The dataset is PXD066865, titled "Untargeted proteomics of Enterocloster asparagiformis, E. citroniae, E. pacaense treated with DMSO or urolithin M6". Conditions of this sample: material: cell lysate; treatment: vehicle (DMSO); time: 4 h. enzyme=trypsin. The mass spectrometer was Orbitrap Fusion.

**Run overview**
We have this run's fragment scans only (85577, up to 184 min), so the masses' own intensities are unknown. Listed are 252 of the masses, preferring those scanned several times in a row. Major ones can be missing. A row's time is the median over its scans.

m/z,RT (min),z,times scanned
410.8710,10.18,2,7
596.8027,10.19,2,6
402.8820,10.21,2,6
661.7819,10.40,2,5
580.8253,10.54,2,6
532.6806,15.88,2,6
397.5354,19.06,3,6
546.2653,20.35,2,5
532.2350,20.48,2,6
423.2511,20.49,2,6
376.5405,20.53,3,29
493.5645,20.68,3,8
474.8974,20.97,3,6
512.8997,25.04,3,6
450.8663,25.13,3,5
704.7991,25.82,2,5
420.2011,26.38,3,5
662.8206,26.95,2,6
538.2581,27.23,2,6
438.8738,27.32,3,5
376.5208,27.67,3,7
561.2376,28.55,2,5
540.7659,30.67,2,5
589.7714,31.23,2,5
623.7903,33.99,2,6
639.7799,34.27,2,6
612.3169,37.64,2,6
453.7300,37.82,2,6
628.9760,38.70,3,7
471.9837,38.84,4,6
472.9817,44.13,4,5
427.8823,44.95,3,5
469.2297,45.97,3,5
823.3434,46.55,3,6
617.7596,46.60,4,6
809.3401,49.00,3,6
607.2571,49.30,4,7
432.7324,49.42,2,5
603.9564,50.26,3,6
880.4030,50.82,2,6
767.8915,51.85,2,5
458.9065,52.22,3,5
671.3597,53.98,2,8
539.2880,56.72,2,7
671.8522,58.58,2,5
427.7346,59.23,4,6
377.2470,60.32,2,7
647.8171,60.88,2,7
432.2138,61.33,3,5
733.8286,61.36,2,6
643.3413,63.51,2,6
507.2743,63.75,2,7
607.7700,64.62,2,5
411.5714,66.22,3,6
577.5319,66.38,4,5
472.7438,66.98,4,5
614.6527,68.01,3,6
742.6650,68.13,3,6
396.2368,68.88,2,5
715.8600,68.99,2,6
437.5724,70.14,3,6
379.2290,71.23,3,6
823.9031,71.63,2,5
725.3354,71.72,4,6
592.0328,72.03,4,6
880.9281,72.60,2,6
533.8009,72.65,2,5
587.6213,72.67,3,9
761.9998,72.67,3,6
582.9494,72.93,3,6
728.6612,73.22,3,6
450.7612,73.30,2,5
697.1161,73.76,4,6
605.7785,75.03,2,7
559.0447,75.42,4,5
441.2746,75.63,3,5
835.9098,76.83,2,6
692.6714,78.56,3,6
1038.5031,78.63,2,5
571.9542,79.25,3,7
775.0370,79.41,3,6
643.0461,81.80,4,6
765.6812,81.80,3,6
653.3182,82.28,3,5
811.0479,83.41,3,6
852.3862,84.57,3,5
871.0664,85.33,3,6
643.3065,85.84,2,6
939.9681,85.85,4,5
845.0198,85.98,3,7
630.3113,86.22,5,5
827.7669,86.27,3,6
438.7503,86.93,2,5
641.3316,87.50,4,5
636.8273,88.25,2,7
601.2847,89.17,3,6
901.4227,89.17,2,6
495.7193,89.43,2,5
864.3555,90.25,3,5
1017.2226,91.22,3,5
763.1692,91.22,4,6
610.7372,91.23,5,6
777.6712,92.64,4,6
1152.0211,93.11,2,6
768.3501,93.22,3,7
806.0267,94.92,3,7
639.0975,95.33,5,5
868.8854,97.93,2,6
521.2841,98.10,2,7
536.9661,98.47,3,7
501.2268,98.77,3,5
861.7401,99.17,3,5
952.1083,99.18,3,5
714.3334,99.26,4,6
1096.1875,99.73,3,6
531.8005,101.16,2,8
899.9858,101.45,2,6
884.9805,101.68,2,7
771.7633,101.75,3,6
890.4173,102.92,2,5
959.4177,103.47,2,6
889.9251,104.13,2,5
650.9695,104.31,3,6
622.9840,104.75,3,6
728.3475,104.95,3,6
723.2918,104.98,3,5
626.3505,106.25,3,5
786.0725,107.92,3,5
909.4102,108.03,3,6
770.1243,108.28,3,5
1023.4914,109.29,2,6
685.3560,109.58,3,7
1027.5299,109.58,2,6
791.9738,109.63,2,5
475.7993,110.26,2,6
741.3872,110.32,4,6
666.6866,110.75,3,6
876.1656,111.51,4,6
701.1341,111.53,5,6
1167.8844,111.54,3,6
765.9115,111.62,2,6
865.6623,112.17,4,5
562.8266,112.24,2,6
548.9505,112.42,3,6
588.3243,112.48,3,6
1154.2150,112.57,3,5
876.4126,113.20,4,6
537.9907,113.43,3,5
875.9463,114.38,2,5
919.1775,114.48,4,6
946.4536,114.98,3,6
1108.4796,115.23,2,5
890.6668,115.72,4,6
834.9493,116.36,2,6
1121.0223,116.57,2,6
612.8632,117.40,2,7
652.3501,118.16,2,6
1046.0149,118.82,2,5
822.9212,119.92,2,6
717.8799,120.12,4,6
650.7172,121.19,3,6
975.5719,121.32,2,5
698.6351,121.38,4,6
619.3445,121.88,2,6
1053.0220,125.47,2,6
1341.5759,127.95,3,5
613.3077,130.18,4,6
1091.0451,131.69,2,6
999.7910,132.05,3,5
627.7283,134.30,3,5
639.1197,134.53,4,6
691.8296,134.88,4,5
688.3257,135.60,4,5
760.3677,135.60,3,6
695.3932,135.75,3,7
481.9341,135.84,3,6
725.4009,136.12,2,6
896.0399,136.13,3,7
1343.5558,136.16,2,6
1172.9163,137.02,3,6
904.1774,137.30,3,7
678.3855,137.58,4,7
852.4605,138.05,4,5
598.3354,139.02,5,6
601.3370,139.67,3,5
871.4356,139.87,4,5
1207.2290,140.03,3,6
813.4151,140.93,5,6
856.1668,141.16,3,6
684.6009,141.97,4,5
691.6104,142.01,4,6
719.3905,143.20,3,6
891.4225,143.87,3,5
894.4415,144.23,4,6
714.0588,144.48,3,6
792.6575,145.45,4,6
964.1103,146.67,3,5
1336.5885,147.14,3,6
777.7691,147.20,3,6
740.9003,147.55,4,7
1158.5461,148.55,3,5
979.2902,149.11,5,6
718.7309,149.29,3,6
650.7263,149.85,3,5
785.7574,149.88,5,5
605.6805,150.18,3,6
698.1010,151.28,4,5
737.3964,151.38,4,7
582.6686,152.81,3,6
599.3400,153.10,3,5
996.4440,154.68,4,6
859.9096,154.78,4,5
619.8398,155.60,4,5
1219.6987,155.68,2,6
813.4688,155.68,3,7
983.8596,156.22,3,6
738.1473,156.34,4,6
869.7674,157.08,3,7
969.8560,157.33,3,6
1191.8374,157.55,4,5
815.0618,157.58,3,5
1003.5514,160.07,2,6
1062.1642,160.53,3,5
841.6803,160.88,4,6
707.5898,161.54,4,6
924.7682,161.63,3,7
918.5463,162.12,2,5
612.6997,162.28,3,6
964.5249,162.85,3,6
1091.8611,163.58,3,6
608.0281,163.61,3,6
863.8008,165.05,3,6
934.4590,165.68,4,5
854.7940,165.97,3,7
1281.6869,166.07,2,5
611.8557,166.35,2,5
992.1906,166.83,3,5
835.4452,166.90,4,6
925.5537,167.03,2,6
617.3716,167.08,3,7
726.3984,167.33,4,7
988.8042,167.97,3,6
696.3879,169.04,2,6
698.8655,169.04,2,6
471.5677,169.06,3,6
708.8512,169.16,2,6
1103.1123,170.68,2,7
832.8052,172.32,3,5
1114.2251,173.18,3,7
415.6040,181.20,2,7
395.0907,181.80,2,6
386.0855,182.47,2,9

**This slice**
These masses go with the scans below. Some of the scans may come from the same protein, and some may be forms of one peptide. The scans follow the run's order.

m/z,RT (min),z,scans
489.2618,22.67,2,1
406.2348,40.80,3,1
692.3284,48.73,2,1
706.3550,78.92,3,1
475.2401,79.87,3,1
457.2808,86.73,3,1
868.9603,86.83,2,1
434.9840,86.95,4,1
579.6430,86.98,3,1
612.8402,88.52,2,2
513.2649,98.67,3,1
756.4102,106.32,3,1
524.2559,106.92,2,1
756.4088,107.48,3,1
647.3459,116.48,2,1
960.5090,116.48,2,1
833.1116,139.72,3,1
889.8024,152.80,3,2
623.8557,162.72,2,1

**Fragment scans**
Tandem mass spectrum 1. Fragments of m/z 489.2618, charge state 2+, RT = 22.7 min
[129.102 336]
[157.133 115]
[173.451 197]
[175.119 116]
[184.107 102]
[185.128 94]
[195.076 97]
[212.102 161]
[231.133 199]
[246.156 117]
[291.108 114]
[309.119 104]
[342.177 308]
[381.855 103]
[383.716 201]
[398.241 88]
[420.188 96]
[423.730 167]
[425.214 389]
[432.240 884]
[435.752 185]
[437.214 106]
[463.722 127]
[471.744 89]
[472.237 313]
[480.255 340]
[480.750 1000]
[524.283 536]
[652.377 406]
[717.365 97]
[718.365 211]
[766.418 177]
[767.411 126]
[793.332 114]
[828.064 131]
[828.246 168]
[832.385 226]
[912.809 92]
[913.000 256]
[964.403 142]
Possible peptides:
- NPNKVYSR | 99%
Source protein: Stage 0 sporulation protein A homolog (ABID13_000655, A0ABV2FSM9, Enterocloster citroniae)
Peak identities:
- 175.119: y1
- 184.107: a2
- 195.076: b2-NH3
- 212.102: b2
- 309.119: b3-NH3
- 383.716: y6++
- 423.730: y7-NH3++
- 425.214: y3
- 432.240: y7++
- 437.214: b4-NH3
- 480.255: prec-H2O++
- 480.750: prec-NH3++
- 524.283: y4
- 652.377: y5
- 766.418: y6

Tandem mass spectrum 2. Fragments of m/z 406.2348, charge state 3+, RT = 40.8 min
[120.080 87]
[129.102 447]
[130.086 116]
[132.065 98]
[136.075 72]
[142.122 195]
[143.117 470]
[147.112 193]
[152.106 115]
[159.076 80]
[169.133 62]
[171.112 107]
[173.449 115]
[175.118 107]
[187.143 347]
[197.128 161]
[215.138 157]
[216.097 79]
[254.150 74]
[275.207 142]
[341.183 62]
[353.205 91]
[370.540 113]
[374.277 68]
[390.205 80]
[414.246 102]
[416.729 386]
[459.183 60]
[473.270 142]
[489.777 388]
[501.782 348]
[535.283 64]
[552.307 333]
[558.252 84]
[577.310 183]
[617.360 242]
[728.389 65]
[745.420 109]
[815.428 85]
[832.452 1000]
Possible peptides:
- LTGISQDQVKK | 99%
Source protein: Carbamoyl-phosphate synthase, large subunit (carB, C0CXF4, [Clostridium] asparagiforme)
Peak identities:
- 129.102: y1-H2O
- 130.086: y1-NH3
- 143.117: internal GI-CO
- 147.112: y1
- 159.076: internal TG
- 171.112: internal GI
- 187.143: a2
- 197.128: b2-H2O
- 215.138: b2
- 216.097: internal SQ
- 254.150: b3-H2O
- 275.207: y2
- 374.277: y3
- 416.729: y7++
- 459.183: internal SQDQ
- 473.270: y8++
- 501.782: y9++
- 552.307: y10++
- 617.360: y5
- 728.389: y6-NH3
- 745.420: y6
- 815.428: y7-NH3
- 832.452: y7

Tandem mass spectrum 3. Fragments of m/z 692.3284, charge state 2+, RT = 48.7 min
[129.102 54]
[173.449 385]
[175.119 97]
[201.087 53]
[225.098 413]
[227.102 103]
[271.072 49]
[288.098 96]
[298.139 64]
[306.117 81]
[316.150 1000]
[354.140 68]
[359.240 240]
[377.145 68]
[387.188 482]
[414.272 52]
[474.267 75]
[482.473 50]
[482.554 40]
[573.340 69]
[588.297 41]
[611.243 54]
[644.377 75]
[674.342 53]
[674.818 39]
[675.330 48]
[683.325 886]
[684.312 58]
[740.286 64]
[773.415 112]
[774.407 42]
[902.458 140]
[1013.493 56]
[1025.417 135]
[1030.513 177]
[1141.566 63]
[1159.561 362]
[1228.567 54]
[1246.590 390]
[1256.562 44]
Possible peptides:
- HSEQEEAVDIAR | 99%
Source protein: Carbamoyl-phosphate synthase, large subunit (carB, C0CXF4, [Clostridium] asparagiforme)
Peak identities:
- 175.119: y1
- 201.087: internal EA
- 225.098: b2
- 354.140: b3
- 359.240: y3
- 474.267: y4
- 573.340: y5
- 611.243: b5
- 644.377: y6
- 683.325: prec-H2O++
- 740.286: b6
- 773.415: y7
- 902.458: y8
- 1013.493: y9-NH3
- 1025.417: b9
- 1030.513: y9
- 1159.561: y10
- 1246.590: y11

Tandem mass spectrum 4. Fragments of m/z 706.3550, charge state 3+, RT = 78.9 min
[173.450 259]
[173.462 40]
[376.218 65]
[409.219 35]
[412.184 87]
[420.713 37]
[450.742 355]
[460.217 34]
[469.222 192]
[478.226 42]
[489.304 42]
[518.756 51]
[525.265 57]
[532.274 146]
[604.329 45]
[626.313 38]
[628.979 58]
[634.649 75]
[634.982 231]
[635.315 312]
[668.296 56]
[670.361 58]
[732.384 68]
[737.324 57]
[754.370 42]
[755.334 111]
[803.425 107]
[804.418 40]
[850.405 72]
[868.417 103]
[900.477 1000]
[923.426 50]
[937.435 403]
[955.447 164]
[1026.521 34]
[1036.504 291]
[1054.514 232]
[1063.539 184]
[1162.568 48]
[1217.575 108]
Possible peptides:
- TGIHSGDSISVYPAQDITQK | 99%
Source protein: Carbamoyl-phosphate synthase, large subunit (carB, C0CXF4, [Clostridium] asparagiforme)
Peak identities:
- 376.218: y3
- 409.219: b4
- 412.184: internal PAQD
- 450.742: y8++
- 460.217: internal YPAQ
- 469.222: b10-H2O++
- 478.226: b10++
- 489.304: y4
- 518.756: b11-H2O++
- 525.265: internal PAQDI
- 532.274: y9++
- 604.329: y5
- 626.313: internal PAQDIT
- 668.296: b7
- 732.384: y6
- 737.324: b8-H2O
- 755.334: b8
- 803.425: y7
- 850.405: b9-H2O
- 868.417: b9
- 900.477: y8
- 937.435: b10-H2O
- 955.447: b10
- 1026.521: a11
- 1036.504: b11-H2O
- 1054.514: b11
- 1063.539: y9
- 1217.575: b12

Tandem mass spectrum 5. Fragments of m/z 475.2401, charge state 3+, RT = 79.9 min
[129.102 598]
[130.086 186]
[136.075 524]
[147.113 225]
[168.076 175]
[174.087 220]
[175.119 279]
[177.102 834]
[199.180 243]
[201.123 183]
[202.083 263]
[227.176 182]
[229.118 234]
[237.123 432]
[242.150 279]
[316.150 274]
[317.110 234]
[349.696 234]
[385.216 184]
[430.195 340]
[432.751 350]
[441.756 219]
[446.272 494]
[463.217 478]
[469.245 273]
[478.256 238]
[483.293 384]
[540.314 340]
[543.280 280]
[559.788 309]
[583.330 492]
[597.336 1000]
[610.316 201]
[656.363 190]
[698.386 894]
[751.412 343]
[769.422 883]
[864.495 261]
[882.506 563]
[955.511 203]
Possible peptides:
- GFTYEEIHGITR at M+1 | 65%
- other | 35%
Source protein: Carbamoyl-phosphate synthase, large subunit (carB, C0CXF4, [Clostridium] asparagiforme), if the peptide is right
Peak identities:
- 136.075: immonium Y
- 175.119: y1
- 177.102: a2
- 446.272: y4
- 469.245: y8-NH3++
- 583.330: y5

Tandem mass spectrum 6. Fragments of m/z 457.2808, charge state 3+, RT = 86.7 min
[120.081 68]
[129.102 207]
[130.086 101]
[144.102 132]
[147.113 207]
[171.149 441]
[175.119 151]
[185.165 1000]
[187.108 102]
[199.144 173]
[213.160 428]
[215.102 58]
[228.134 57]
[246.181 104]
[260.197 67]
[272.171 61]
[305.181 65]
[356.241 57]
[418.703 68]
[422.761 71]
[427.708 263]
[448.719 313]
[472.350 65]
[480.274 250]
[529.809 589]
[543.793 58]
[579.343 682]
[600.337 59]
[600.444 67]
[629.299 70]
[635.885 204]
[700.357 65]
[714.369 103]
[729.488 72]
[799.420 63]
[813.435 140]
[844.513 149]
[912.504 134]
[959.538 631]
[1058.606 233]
Possible peptides:
- VLVVDDEKLIVK | 99%
Source protein: Stage 0 sporulation protein A homolog (ABID13_000655, A0ABV2FSM9, Enterocloster citroniae)
Peak identities:
- 129.102: y1-H2O
- 130.086: y1-NH3
- 147.113: y1
- 171.149: internal VV-CO
- 185.165: a2
- 187.108: internal VD-CO
- 199.144: internal VV
- 213.160: b2
- 215.102: internal VD
- 246.181: y2
- 356.241: y6-H2O++
- 422.761: y7++
- 472.350: y4
- 480.274: y8++
- 529.809: y9++
- 579.343: y10++
- 600.444: y5
- 635.885: y11++
- 729.488: y6
- 844.513: y7
- 959.538: y8
- 1058.606: y9

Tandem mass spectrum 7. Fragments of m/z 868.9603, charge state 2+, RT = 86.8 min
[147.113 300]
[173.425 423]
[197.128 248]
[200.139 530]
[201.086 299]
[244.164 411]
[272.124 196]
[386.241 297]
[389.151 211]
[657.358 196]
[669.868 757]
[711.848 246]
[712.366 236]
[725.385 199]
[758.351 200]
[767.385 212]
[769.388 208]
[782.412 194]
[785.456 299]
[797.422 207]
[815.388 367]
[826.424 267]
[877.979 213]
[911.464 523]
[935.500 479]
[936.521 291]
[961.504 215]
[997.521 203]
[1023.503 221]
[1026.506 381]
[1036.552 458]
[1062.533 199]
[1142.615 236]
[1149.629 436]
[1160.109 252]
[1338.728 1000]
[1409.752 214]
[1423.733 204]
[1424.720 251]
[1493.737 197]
Possible peptides:
- AKNC[+58.0055]IITPHISWAPK | 90%
Source protein: D-2-hydroxyacid dehydrogenase (ABID13_002832, A0A3E2VS58, Enterocloster citroniae)
Peak identities:
- 147.113: y1
- 200.139: b2
- 244.164: y2
- 711.848: b12++
- 712.366: y12++
- 769.388: y13++
- 935.500: y8
- 1036.552: y9
- 1149.629: y10
- 1423.733: y12
- 1493.737: b13

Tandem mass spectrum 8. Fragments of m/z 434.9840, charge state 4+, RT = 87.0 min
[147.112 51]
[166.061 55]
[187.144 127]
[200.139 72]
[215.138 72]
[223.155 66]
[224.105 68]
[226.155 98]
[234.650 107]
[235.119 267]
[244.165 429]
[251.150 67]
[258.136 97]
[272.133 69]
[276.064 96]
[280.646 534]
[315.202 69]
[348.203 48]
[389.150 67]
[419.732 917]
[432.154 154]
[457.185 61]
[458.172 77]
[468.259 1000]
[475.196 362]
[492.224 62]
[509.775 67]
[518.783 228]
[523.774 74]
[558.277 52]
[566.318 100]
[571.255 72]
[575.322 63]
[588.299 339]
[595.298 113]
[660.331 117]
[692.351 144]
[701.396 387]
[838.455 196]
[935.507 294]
Same neutral mass as scan 7, at another charge and at about the same time. Recurring here: that scan's b2, y1, y2 and y8.
Possible peptides:
- AKNC[+58.0055]IITPHISWAPK | 90%
Source protein: D-2-hydroxyacid dehydrogenase (ABID13_002832, A0A3E2VS58, Enterocloster citroniae)
Peak identities:
- 147.112: y1
- 187.144: internal IT-CO
- 200.139: b2
- 215.138: internal IT
- 223.155: internal HI-CO
- 226.155: y2-H2O
- 235.119: internal PH
- 244.165: y2
- 251.150: internal HI
- 276.064: internal NC[+58.0055]
- 315.202: y3
- 348.203: internal PHI
- 389.150: internal NC[+58.0055]I
- 419.732: y7++
- 457.185: b4-H2O
- 458.172: b4-NH3
- 468.259: y8++
- 475.196: b4
- 509.775: y9-H2O++
- 518.783: y9++
- 566.318: y10-H2O++
- 571.255: b5-NH3
- 575.322: y10++
- 692.351: internal PHISWA
- 701.396: y6
- 838.455: y7
- 935.507: y8

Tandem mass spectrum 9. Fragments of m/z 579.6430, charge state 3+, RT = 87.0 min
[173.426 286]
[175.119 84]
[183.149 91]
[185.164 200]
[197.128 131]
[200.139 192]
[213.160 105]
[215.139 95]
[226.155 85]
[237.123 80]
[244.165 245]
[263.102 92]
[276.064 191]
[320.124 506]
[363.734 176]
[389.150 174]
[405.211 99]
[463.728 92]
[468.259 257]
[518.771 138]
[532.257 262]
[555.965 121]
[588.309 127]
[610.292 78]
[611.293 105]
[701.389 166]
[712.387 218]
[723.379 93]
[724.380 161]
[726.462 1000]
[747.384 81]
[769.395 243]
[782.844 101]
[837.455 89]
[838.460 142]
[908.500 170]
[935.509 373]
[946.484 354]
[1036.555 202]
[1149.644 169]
The same neutral mass as scan 8, at another charge and at about the same time. The peaks in common include scan 8's b2, y2, y6, y7, y8 and y8++.
Possible peptides:
- AKNC[+58.0055]IITPHISWAPK | 90%
Source protein: D-2-hydroxyacid dehydrogenase (ABID13_002832, A0A3E2VS58, Enterocloster citroniae)
Peak identities:
- 200.139: b2
- 226.155: y2-H2O
- 244.165: y2
- 389.150: internal NC[+58.0055]I
- 468.259: y8++
- 518.771: b9++
- 555.965: y14+++
- 588.309: y5
- 701.389: y6
- 747.384: b13++
- 769.395: y13++
- 838.460: y7
- 935.509: y8
- 1036.555: y9
- 1149.644: y10

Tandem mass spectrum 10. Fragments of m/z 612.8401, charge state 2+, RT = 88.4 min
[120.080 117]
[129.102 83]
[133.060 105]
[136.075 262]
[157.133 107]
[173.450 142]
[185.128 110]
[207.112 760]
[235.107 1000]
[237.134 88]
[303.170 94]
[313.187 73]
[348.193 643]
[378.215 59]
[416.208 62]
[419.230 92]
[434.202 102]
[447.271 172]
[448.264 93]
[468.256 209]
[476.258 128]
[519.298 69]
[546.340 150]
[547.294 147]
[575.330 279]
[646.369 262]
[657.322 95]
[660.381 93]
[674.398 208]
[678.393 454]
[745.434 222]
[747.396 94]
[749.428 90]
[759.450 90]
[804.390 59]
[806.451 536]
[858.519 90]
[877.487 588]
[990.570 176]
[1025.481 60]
Possible peptides:
- AYLAGAPIHVVN | 99%
Source protein: D-2-hydroxyacid dehydrogenase (ABID13_002832, A0A3E2VS58, Enterocloster citroniae)
Peak identities:
- 133.060: y1
- 136.075: immonium Y
- 157.133: internal LA-CO
- 185.128: internal LA
- 207.112: a2
- 235.107: b2
- 237.134: internal HV
- 313.187: y3-H2O
- 348.193: b3
- 419.230: b4
- 447.271: internal PIHV
- 468.256: y4
- 546.340: internal PIHVV
- 678.393: y6
- 749.428: y7
- 806.451: y8
- 877.487: y9
- 990.570: y10

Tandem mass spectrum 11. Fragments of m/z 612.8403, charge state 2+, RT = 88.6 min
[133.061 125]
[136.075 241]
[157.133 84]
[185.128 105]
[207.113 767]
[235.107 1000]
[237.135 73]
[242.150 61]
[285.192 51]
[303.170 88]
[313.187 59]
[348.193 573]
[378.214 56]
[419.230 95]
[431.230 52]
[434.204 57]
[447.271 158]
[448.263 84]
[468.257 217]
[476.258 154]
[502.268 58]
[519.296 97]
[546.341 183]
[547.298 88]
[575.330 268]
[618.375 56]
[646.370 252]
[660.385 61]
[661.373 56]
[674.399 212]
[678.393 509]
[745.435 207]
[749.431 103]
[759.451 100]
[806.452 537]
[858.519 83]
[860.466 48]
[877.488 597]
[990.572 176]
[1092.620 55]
Same precursor as scan 10 and at about the same time. Recurring here: scan 10's b4, y1, y4, y6, y7, y8, y9 and y10.
Possible peptides:
- AYLAGAPIHVVN | 99%
Source protein: D-2-hydroxyacid dehydrogenase (ABID13_002832, A0A3E2VS58, Enterocloster citroniae)
Peak identities:
- 133.061: y1
- 136.075: immonium Y
- 157.133: internal LA-CO
- 185.128: internal LA
- 207.113: a2
- 235.107: b2
- 237.135: internal HV
- 242.150: internal LAG
- 313.187: y3-H2O
- 348.193: b3
- 419.230: b4
- 447.271: internal PIHV
- 468.257: y4
- 546.341: internal PIHVV
- 678.393: y6
- 749.431: y7
- 806.452: y8
- 860.466: y9-NH3
- 877.488: y9
- 990.572: y10
- 1092.620: b11

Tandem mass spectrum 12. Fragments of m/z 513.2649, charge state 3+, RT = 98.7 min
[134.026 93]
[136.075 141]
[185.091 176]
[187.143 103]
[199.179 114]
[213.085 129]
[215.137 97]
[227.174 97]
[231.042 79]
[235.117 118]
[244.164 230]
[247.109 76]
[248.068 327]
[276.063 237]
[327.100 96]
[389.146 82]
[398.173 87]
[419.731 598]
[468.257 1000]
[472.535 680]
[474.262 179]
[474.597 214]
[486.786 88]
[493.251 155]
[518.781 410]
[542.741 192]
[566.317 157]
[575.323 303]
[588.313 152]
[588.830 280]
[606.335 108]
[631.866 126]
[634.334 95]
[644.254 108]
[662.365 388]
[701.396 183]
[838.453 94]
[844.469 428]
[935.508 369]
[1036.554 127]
Against scan 7, the neutral mass is about 199.13 Da lighter. Recurring here: that scan's y2, y8 and y9.
Possible peptides:
- NC[+58.0055]IITPHISWAPK | 90%
Source protein: D-2-hydroxyacid dehydrogenase (ABID13_002832, A0A3E2VS58, Enterocloster citroniae)
Peak identities:
- 187.143: internal IT-CO
- 199.179: internal II-CO
- 215.137: internal IT
- 227.174: internal II
- 235.117: internal PH
- 244.164: y2
- 248.068: a2
- 276.063: b2
- 389.146: b3
- 419.731: y7++
- 468.257: y8++
- 518.781: y9++
- 566.317: y10-H2O++
- 575.323: y10++
- 588.313: y5
- 631.866: y11++
- 701.396: y6
- 838.453: y7
- 935.508: y8
- 1036.554: y9

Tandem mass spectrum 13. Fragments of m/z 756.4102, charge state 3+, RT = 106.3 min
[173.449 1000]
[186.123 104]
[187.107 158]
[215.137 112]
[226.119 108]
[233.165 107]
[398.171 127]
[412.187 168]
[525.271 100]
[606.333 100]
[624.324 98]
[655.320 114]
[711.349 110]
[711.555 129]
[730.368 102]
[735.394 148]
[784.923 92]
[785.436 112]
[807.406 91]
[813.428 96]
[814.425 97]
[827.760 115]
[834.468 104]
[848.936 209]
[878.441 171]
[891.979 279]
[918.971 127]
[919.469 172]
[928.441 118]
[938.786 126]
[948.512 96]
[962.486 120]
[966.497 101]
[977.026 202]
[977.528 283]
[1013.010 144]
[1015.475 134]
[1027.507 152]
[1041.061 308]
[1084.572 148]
Possible peptides: none found

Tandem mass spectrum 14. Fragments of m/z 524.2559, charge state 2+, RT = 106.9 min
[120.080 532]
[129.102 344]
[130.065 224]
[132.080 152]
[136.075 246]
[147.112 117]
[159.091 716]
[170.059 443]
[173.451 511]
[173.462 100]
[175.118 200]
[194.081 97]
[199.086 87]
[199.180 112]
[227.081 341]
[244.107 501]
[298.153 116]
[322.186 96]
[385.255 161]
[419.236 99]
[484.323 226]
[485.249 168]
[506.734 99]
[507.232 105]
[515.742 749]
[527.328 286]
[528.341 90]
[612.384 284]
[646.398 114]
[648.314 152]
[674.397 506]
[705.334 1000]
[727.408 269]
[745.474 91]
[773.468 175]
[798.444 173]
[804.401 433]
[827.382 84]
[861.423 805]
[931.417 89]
Possible peptides:
- WGVGYYFR | 99%
Source protein: Stage 0 sporulation protein A homolog (ABID13_000655, A0ABV2FSM9, Enterocloster citroniae)
Peak identities:
- 120.080: immonium F
- 136.075: immonium Y
- 159.091: immonium W
- 175.118: y1
- 244.107: b2
- 322.186: y2
- 485.249: y3
- 515.742: prec-NH3++
- 648.314: y4
- 705.334: y5
- 804.401: y6
- 861.423: y7

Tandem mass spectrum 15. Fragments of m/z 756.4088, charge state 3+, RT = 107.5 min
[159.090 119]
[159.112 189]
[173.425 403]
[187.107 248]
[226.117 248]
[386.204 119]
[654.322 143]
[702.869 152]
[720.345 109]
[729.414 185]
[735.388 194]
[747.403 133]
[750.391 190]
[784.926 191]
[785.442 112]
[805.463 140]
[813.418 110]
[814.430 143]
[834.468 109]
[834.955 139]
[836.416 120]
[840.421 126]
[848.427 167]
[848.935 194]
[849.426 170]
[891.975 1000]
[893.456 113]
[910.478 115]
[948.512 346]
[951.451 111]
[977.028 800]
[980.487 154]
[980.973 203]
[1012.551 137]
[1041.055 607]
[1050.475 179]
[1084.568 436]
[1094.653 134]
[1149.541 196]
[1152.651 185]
Possible peptides: not identified

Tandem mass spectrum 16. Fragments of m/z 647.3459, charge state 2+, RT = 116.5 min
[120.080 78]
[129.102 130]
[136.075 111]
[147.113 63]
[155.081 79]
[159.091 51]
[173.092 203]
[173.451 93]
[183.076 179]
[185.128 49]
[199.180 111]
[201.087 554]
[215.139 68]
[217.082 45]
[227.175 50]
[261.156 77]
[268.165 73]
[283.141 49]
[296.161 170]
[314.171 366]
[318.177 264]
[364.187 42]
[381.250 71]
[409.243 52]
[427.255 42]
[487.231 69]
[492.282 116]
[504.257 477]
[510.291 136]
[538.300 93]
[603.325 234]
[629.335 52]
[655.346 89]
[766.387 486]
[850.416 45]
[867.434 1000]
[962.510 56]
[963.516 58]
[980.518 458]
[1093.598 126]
Possible peptides:
- EALLTYVWGNK | 99%
Source protein: Stage 0 sporulation protein A homolog (ABID13_000655, A0ABV2FSM9, Enterocloster citroniae)
Peak identities:
- 129.102: y1-H2O
- 136.075: immonium Y
- 147.113: y1
- 159.091: immonium W
- 173.092: a2
- 183.076: b2-H2O
- 185.128: internal AL
- 199.180: internal LL-CO
- 201.087: b2
- 215.139: internal LT
- 227.175: internal LL
- 261.156: y2
- 296.161: b3-H2O
- 314.171: b3
- 318.177: y3
- 364.187: internal TYV
- 409.243: b4-H2O
- 427.255: b4
- 487.231: y4-NH3
- 504.257: y4
- 510.291: b5-H2O
- 538.300: y9-H2O++
- 603.325: y5
- 766.387: y6
- 850.416: y7-NH3
- 867.434: y7
- 962.510: y8-H2O
- 963.516: y8-H2O M+1
- 980.518: y8
- 1093.598: y9

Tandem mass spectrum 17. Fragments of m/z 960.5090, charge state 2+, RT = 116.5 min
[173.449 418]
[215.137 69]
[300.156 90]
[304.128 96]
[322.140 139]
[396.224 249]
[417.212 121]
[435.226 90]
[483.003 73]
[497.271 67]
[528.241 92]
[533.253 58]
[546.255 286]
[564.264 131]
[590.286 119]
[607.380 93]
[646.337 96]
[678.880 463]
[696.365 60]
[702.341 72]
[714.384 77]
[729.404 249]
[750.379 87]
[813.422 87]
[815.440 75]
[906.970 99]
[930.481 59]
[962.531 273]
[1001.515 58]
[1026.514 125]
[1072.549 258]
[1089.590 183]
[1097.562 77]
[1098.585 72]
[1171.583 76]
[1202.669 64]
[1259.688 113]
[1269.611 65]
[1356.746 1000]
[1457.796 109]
Possible peptides:
- ELGYTPGLQPAADYIAIK | 90%
Source protein: Carbamoyl-phosphate synthase, large subunit (carB, C0CXF4, [Clostridium] asparagiforme)
Peak identities:
- 215.137: a2
- 300.156: b3
- 304.128: internal GYT-H2O
- 322.140: internal GYT
- 396.224: internal PGLQ
- 435.226: internal LGYT
- 546.255: b5-H2O
- 564.264: b5
- 607.380: y5
- 678.880: y13++
- 729.404: y14++
- 813.422: b8-H2O
- 1089.590: y10
- 1202.669: y11
- 1259.688: y12
- 1356.746: y13
- 1457.796: y14

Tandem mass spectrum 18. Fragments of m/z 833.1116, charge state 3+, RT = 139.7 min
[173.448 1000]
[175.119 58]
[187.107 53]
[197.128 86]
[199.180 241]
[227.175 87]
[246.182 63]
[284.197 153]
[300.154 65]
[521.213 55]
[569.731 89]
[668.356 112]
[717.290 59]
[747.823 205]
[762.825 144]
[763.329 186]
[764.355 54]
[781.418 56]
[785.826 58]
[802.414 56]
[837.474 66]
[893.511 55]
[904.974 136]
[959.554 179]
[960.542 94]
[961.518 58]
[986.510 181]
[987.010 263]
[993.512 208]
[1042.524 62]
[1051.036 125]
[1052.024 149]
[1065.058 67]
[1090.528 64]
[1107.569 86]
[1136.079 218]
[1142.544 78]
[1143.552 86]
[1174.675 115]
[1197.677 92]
Possible peptides:
- ILGLEYGADDYISKPFNILEVK | 90%
Source protein: Stage 0 sporulation protein A homolog (ABID13_000655, A0ABV2FSM9, Enterocloster citroniae)
Peak identities:
- 199.180: a2
- 227.175: b2
- 246.182: y2
- 284.197: b3
- 300.154: internal GLE
- 904.974: y16++
- 959.554: y8
- 986.510: y17++
- 987.010: y17++ M+1
- 1042.524: y18-NH3++
- 1051.036: y18++
- 1107.569: y19++
- 1136.079: y20++
- 1174.675: y10

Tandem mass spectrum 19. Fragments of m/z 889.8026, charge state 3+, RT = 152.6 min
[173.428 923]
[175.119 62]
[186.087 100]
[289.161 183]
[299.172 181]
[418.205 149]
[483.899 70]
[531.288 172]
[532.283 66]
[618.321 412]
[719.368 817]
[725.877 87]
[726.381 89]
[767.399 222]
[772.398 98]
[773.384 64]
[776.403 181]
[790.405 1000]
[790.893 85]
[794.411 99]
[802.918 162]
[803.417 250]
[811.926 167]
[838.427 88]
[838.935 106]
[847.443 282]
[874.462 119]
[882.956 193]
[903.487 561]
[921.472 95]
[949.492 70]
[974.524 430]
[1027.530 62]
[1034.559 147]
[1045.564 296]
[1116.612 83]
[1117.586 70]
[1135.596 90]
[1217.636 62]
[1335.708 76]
Possible peptides:
- NAIETGVHVLTSLDTAAALATSLENR | 99%
Source protein: Carbamoyl-phosphate synthase, large subunit (carB, C0CXF4, [Clostridium] asparagiforme)
Peak identities:
- 175.119: y1
- 186.087: b2
- 289.161: y2
- 299.172: b3
- 418.205: y3
- 531.288: y4
- 618.321: y5
- 719.368: y6
- 725.877: b14++
- 726.381: b14++ M+1
- 767.399: b15-H2O++
- 772.398: y7-H2O
- 773.384: y7-NH3
- 776.403: b15++
- 790.405: y7
- 802.918: b16-H2O++
- 803.417: b16-NH3++
- 811.926: b16++
- 838.427: b17-H2O++
- 838.935: b17-NH3++
- 847.443: b17++
- 882.956: b18++
- 903.487: y8
- 921.472: b9
- 974.524: y9
- 1034.559: b10
- 1045.564: y10
- 1116.612: y11
- 1117.586: b11-H2O
- 1135.596: b11
- 1217.636: y12
- 1335.708: b13

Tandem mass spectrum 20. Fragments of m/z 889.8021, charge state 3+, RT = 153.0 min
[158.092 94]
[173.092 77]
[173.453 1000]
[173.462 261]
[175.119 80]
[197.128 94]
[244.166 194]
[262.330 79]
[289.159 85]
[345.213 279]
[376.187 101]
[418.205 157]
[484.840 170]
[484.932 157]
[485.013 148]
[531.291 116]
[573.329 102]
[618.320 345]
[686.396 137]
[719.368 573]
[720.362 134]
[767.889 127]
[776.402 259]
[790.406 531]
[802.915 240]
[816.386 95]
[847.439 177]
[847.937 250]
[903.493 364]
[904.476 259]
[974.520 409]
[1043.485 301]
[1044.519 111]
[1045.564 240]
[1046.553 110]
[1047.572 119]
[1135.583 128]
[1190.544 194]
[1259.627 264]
Same precursor as scan 19 and at about the same time. Recurring here: that scan's y3, y4, y5, y6, y7, y8, y9 and y10.
Possible peptides:
- NAIETGVHVLTSLDTAAALATSLENR | 90%
Source protein: Carbamoyl-phosphate synthase, large subunit (carB, C0CXF4, [Clostridium] asparagiforme)
Peak identities:
- 158.092: a2
- 173.092: internal TA
- 175.119: y1
- 289.159: y2
- 418.205: y3
- 531.291: y4
- 618.320: y5
- 719.368: y6
- 767.889: b15-NH3++
- 776.402: b15++
- 790.406: y7
- 802.915: b16-H2O++
- 847.439: b17++
- 847.937: b17++ M+1
- 903.493: y8
- 974.520: y9
- 1045.564: y10

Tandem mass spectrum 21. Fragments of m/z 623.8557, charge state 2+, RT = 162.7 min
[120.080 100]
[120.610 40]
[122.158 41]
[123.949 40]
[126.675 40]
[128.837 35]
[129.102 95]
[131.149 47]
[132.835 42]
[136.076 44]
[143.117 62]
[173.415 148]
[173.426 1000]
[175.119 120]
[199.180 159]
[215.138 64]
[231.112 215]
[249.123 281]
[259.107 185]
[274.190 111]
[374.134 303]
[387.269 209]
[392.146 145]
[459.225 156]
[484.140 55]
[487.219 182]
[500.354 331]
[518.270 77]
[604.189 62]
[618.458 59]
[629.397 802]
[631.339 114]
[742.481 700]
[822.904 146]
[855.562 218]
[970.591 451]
Possible peptides:
- EFDLLELLVR | 99%
Source protein: Stage 0 sporulation protein A homolog (ABID13_000655, A0ABV2FSM9, Enterocloster citroniae)
Peak identities:
- 120.080: immonium F
- 175.119: y1
- 249.123: a2
- 259.107: b2-H2O
- 274.190: y2
- 374.134: b3-H2O
- 387.269: y3
- 392.146: b3
- 487.219: b4-H2O
- 500.354: y4
- 629.397: y5
- 742.481: y6
- 855.562: y7
- 970.591: y8

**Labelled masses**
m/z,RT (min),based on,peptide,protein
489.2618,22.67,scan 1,NPNKVYSR,Stage 0 sporulation protein A homolog (A0ABV2FSM9)
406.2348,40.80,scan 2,LTGISQDQVKK,carB
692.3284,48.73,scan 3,HSEQEEAVDIAR,carB
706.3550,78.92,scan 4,TGIHSGDSISVYPAQDITQK,carB
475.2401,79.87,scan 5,GFTYEEIHGITR at M+1 (uncertain),"carB, if the peptide is right"
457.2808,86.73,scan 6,VLVVDDEKLIVK,Stage 0 sporulation protein A homolog (A0ABV2FSM9)
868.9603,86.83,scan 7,AKNC[+58.0055]IITPHISWAPK,D-2-hydroxyacid dehydrogenase (A0A3E2VS58)
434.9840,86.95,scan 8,AKNC[+58.0055]IITPHISWAPK,D-2-hydroxyacid dehydrogenase (A0A3E2VS58)
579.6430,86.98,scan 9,AKNC[+58.0055]IITPHISWAPK,D-2-hydroxyacid dehydrogenase (A0A3E2VS58)
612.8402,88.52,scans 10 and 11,AYLAGAPIHVVN,D-2-hydroxyacid dehydrogenase (A0A3E2VS58)
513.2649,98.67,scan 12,NC[+58.0055]IITPHISWAPK,D-2-hydroxyacid dehydrogenase (A0A3E2VS58)
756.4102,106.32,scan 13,unknown,-
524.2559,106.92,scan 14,WGVGYYFR,Stage 0 sporulation protein A homolog (A0ABV2FSM9)
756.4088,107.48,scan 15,unknown,-
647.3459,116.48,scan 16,EALLTYVWGNK,Stage 0 sporulation protein A homolog (A0ABV2FSM9)
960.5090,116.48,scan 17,ELGYTPGLQPAADYIAIK,carB
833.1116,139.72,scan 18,ILGLEYGADDYISKPFNILEVK,Stage 0 sporulation protein A homolog (A0ABV2FSM9)
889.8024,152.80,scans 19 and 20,NAIETGVHVLTSLDTAAALATSLENR,carB
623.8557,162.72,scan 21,EFDLLELLVR,Stage 0 sporulation protein A homolog (A0ABV2FSM9)

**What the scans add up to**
- Scans 1, 6, 14, 16, 18 and 21: 6 peptides of Stage 0 sporulation protein A homolog (ABID13_000655, A0ABV2FSM9, Enterocloster citroniae). These scans cover residues 4-15, 88-109, 162-190 and 225-232 of its 235 residues.
- Scans 2, 3, 4, 17, 19 and 20: 5 peptides of Carbamoyl-phosphate synthase, large subunit (carB, C0CXF4, [Clostridium] asparagiforme). These scans cover residues 270-280, 549-568, 640-657, 717-728 and 799-824 of its 839 residues. Scan 5 may belong here too.
- Scans 7, 8, 9, 10, 11 and 12: 3 peptides of D-2-hydroxyacid dehydrogenase (ABID13_002832, A0A3E2VS58, Enterocloster citroniae). These scans cover residues 279-293 and 309-320 of its 320 residues.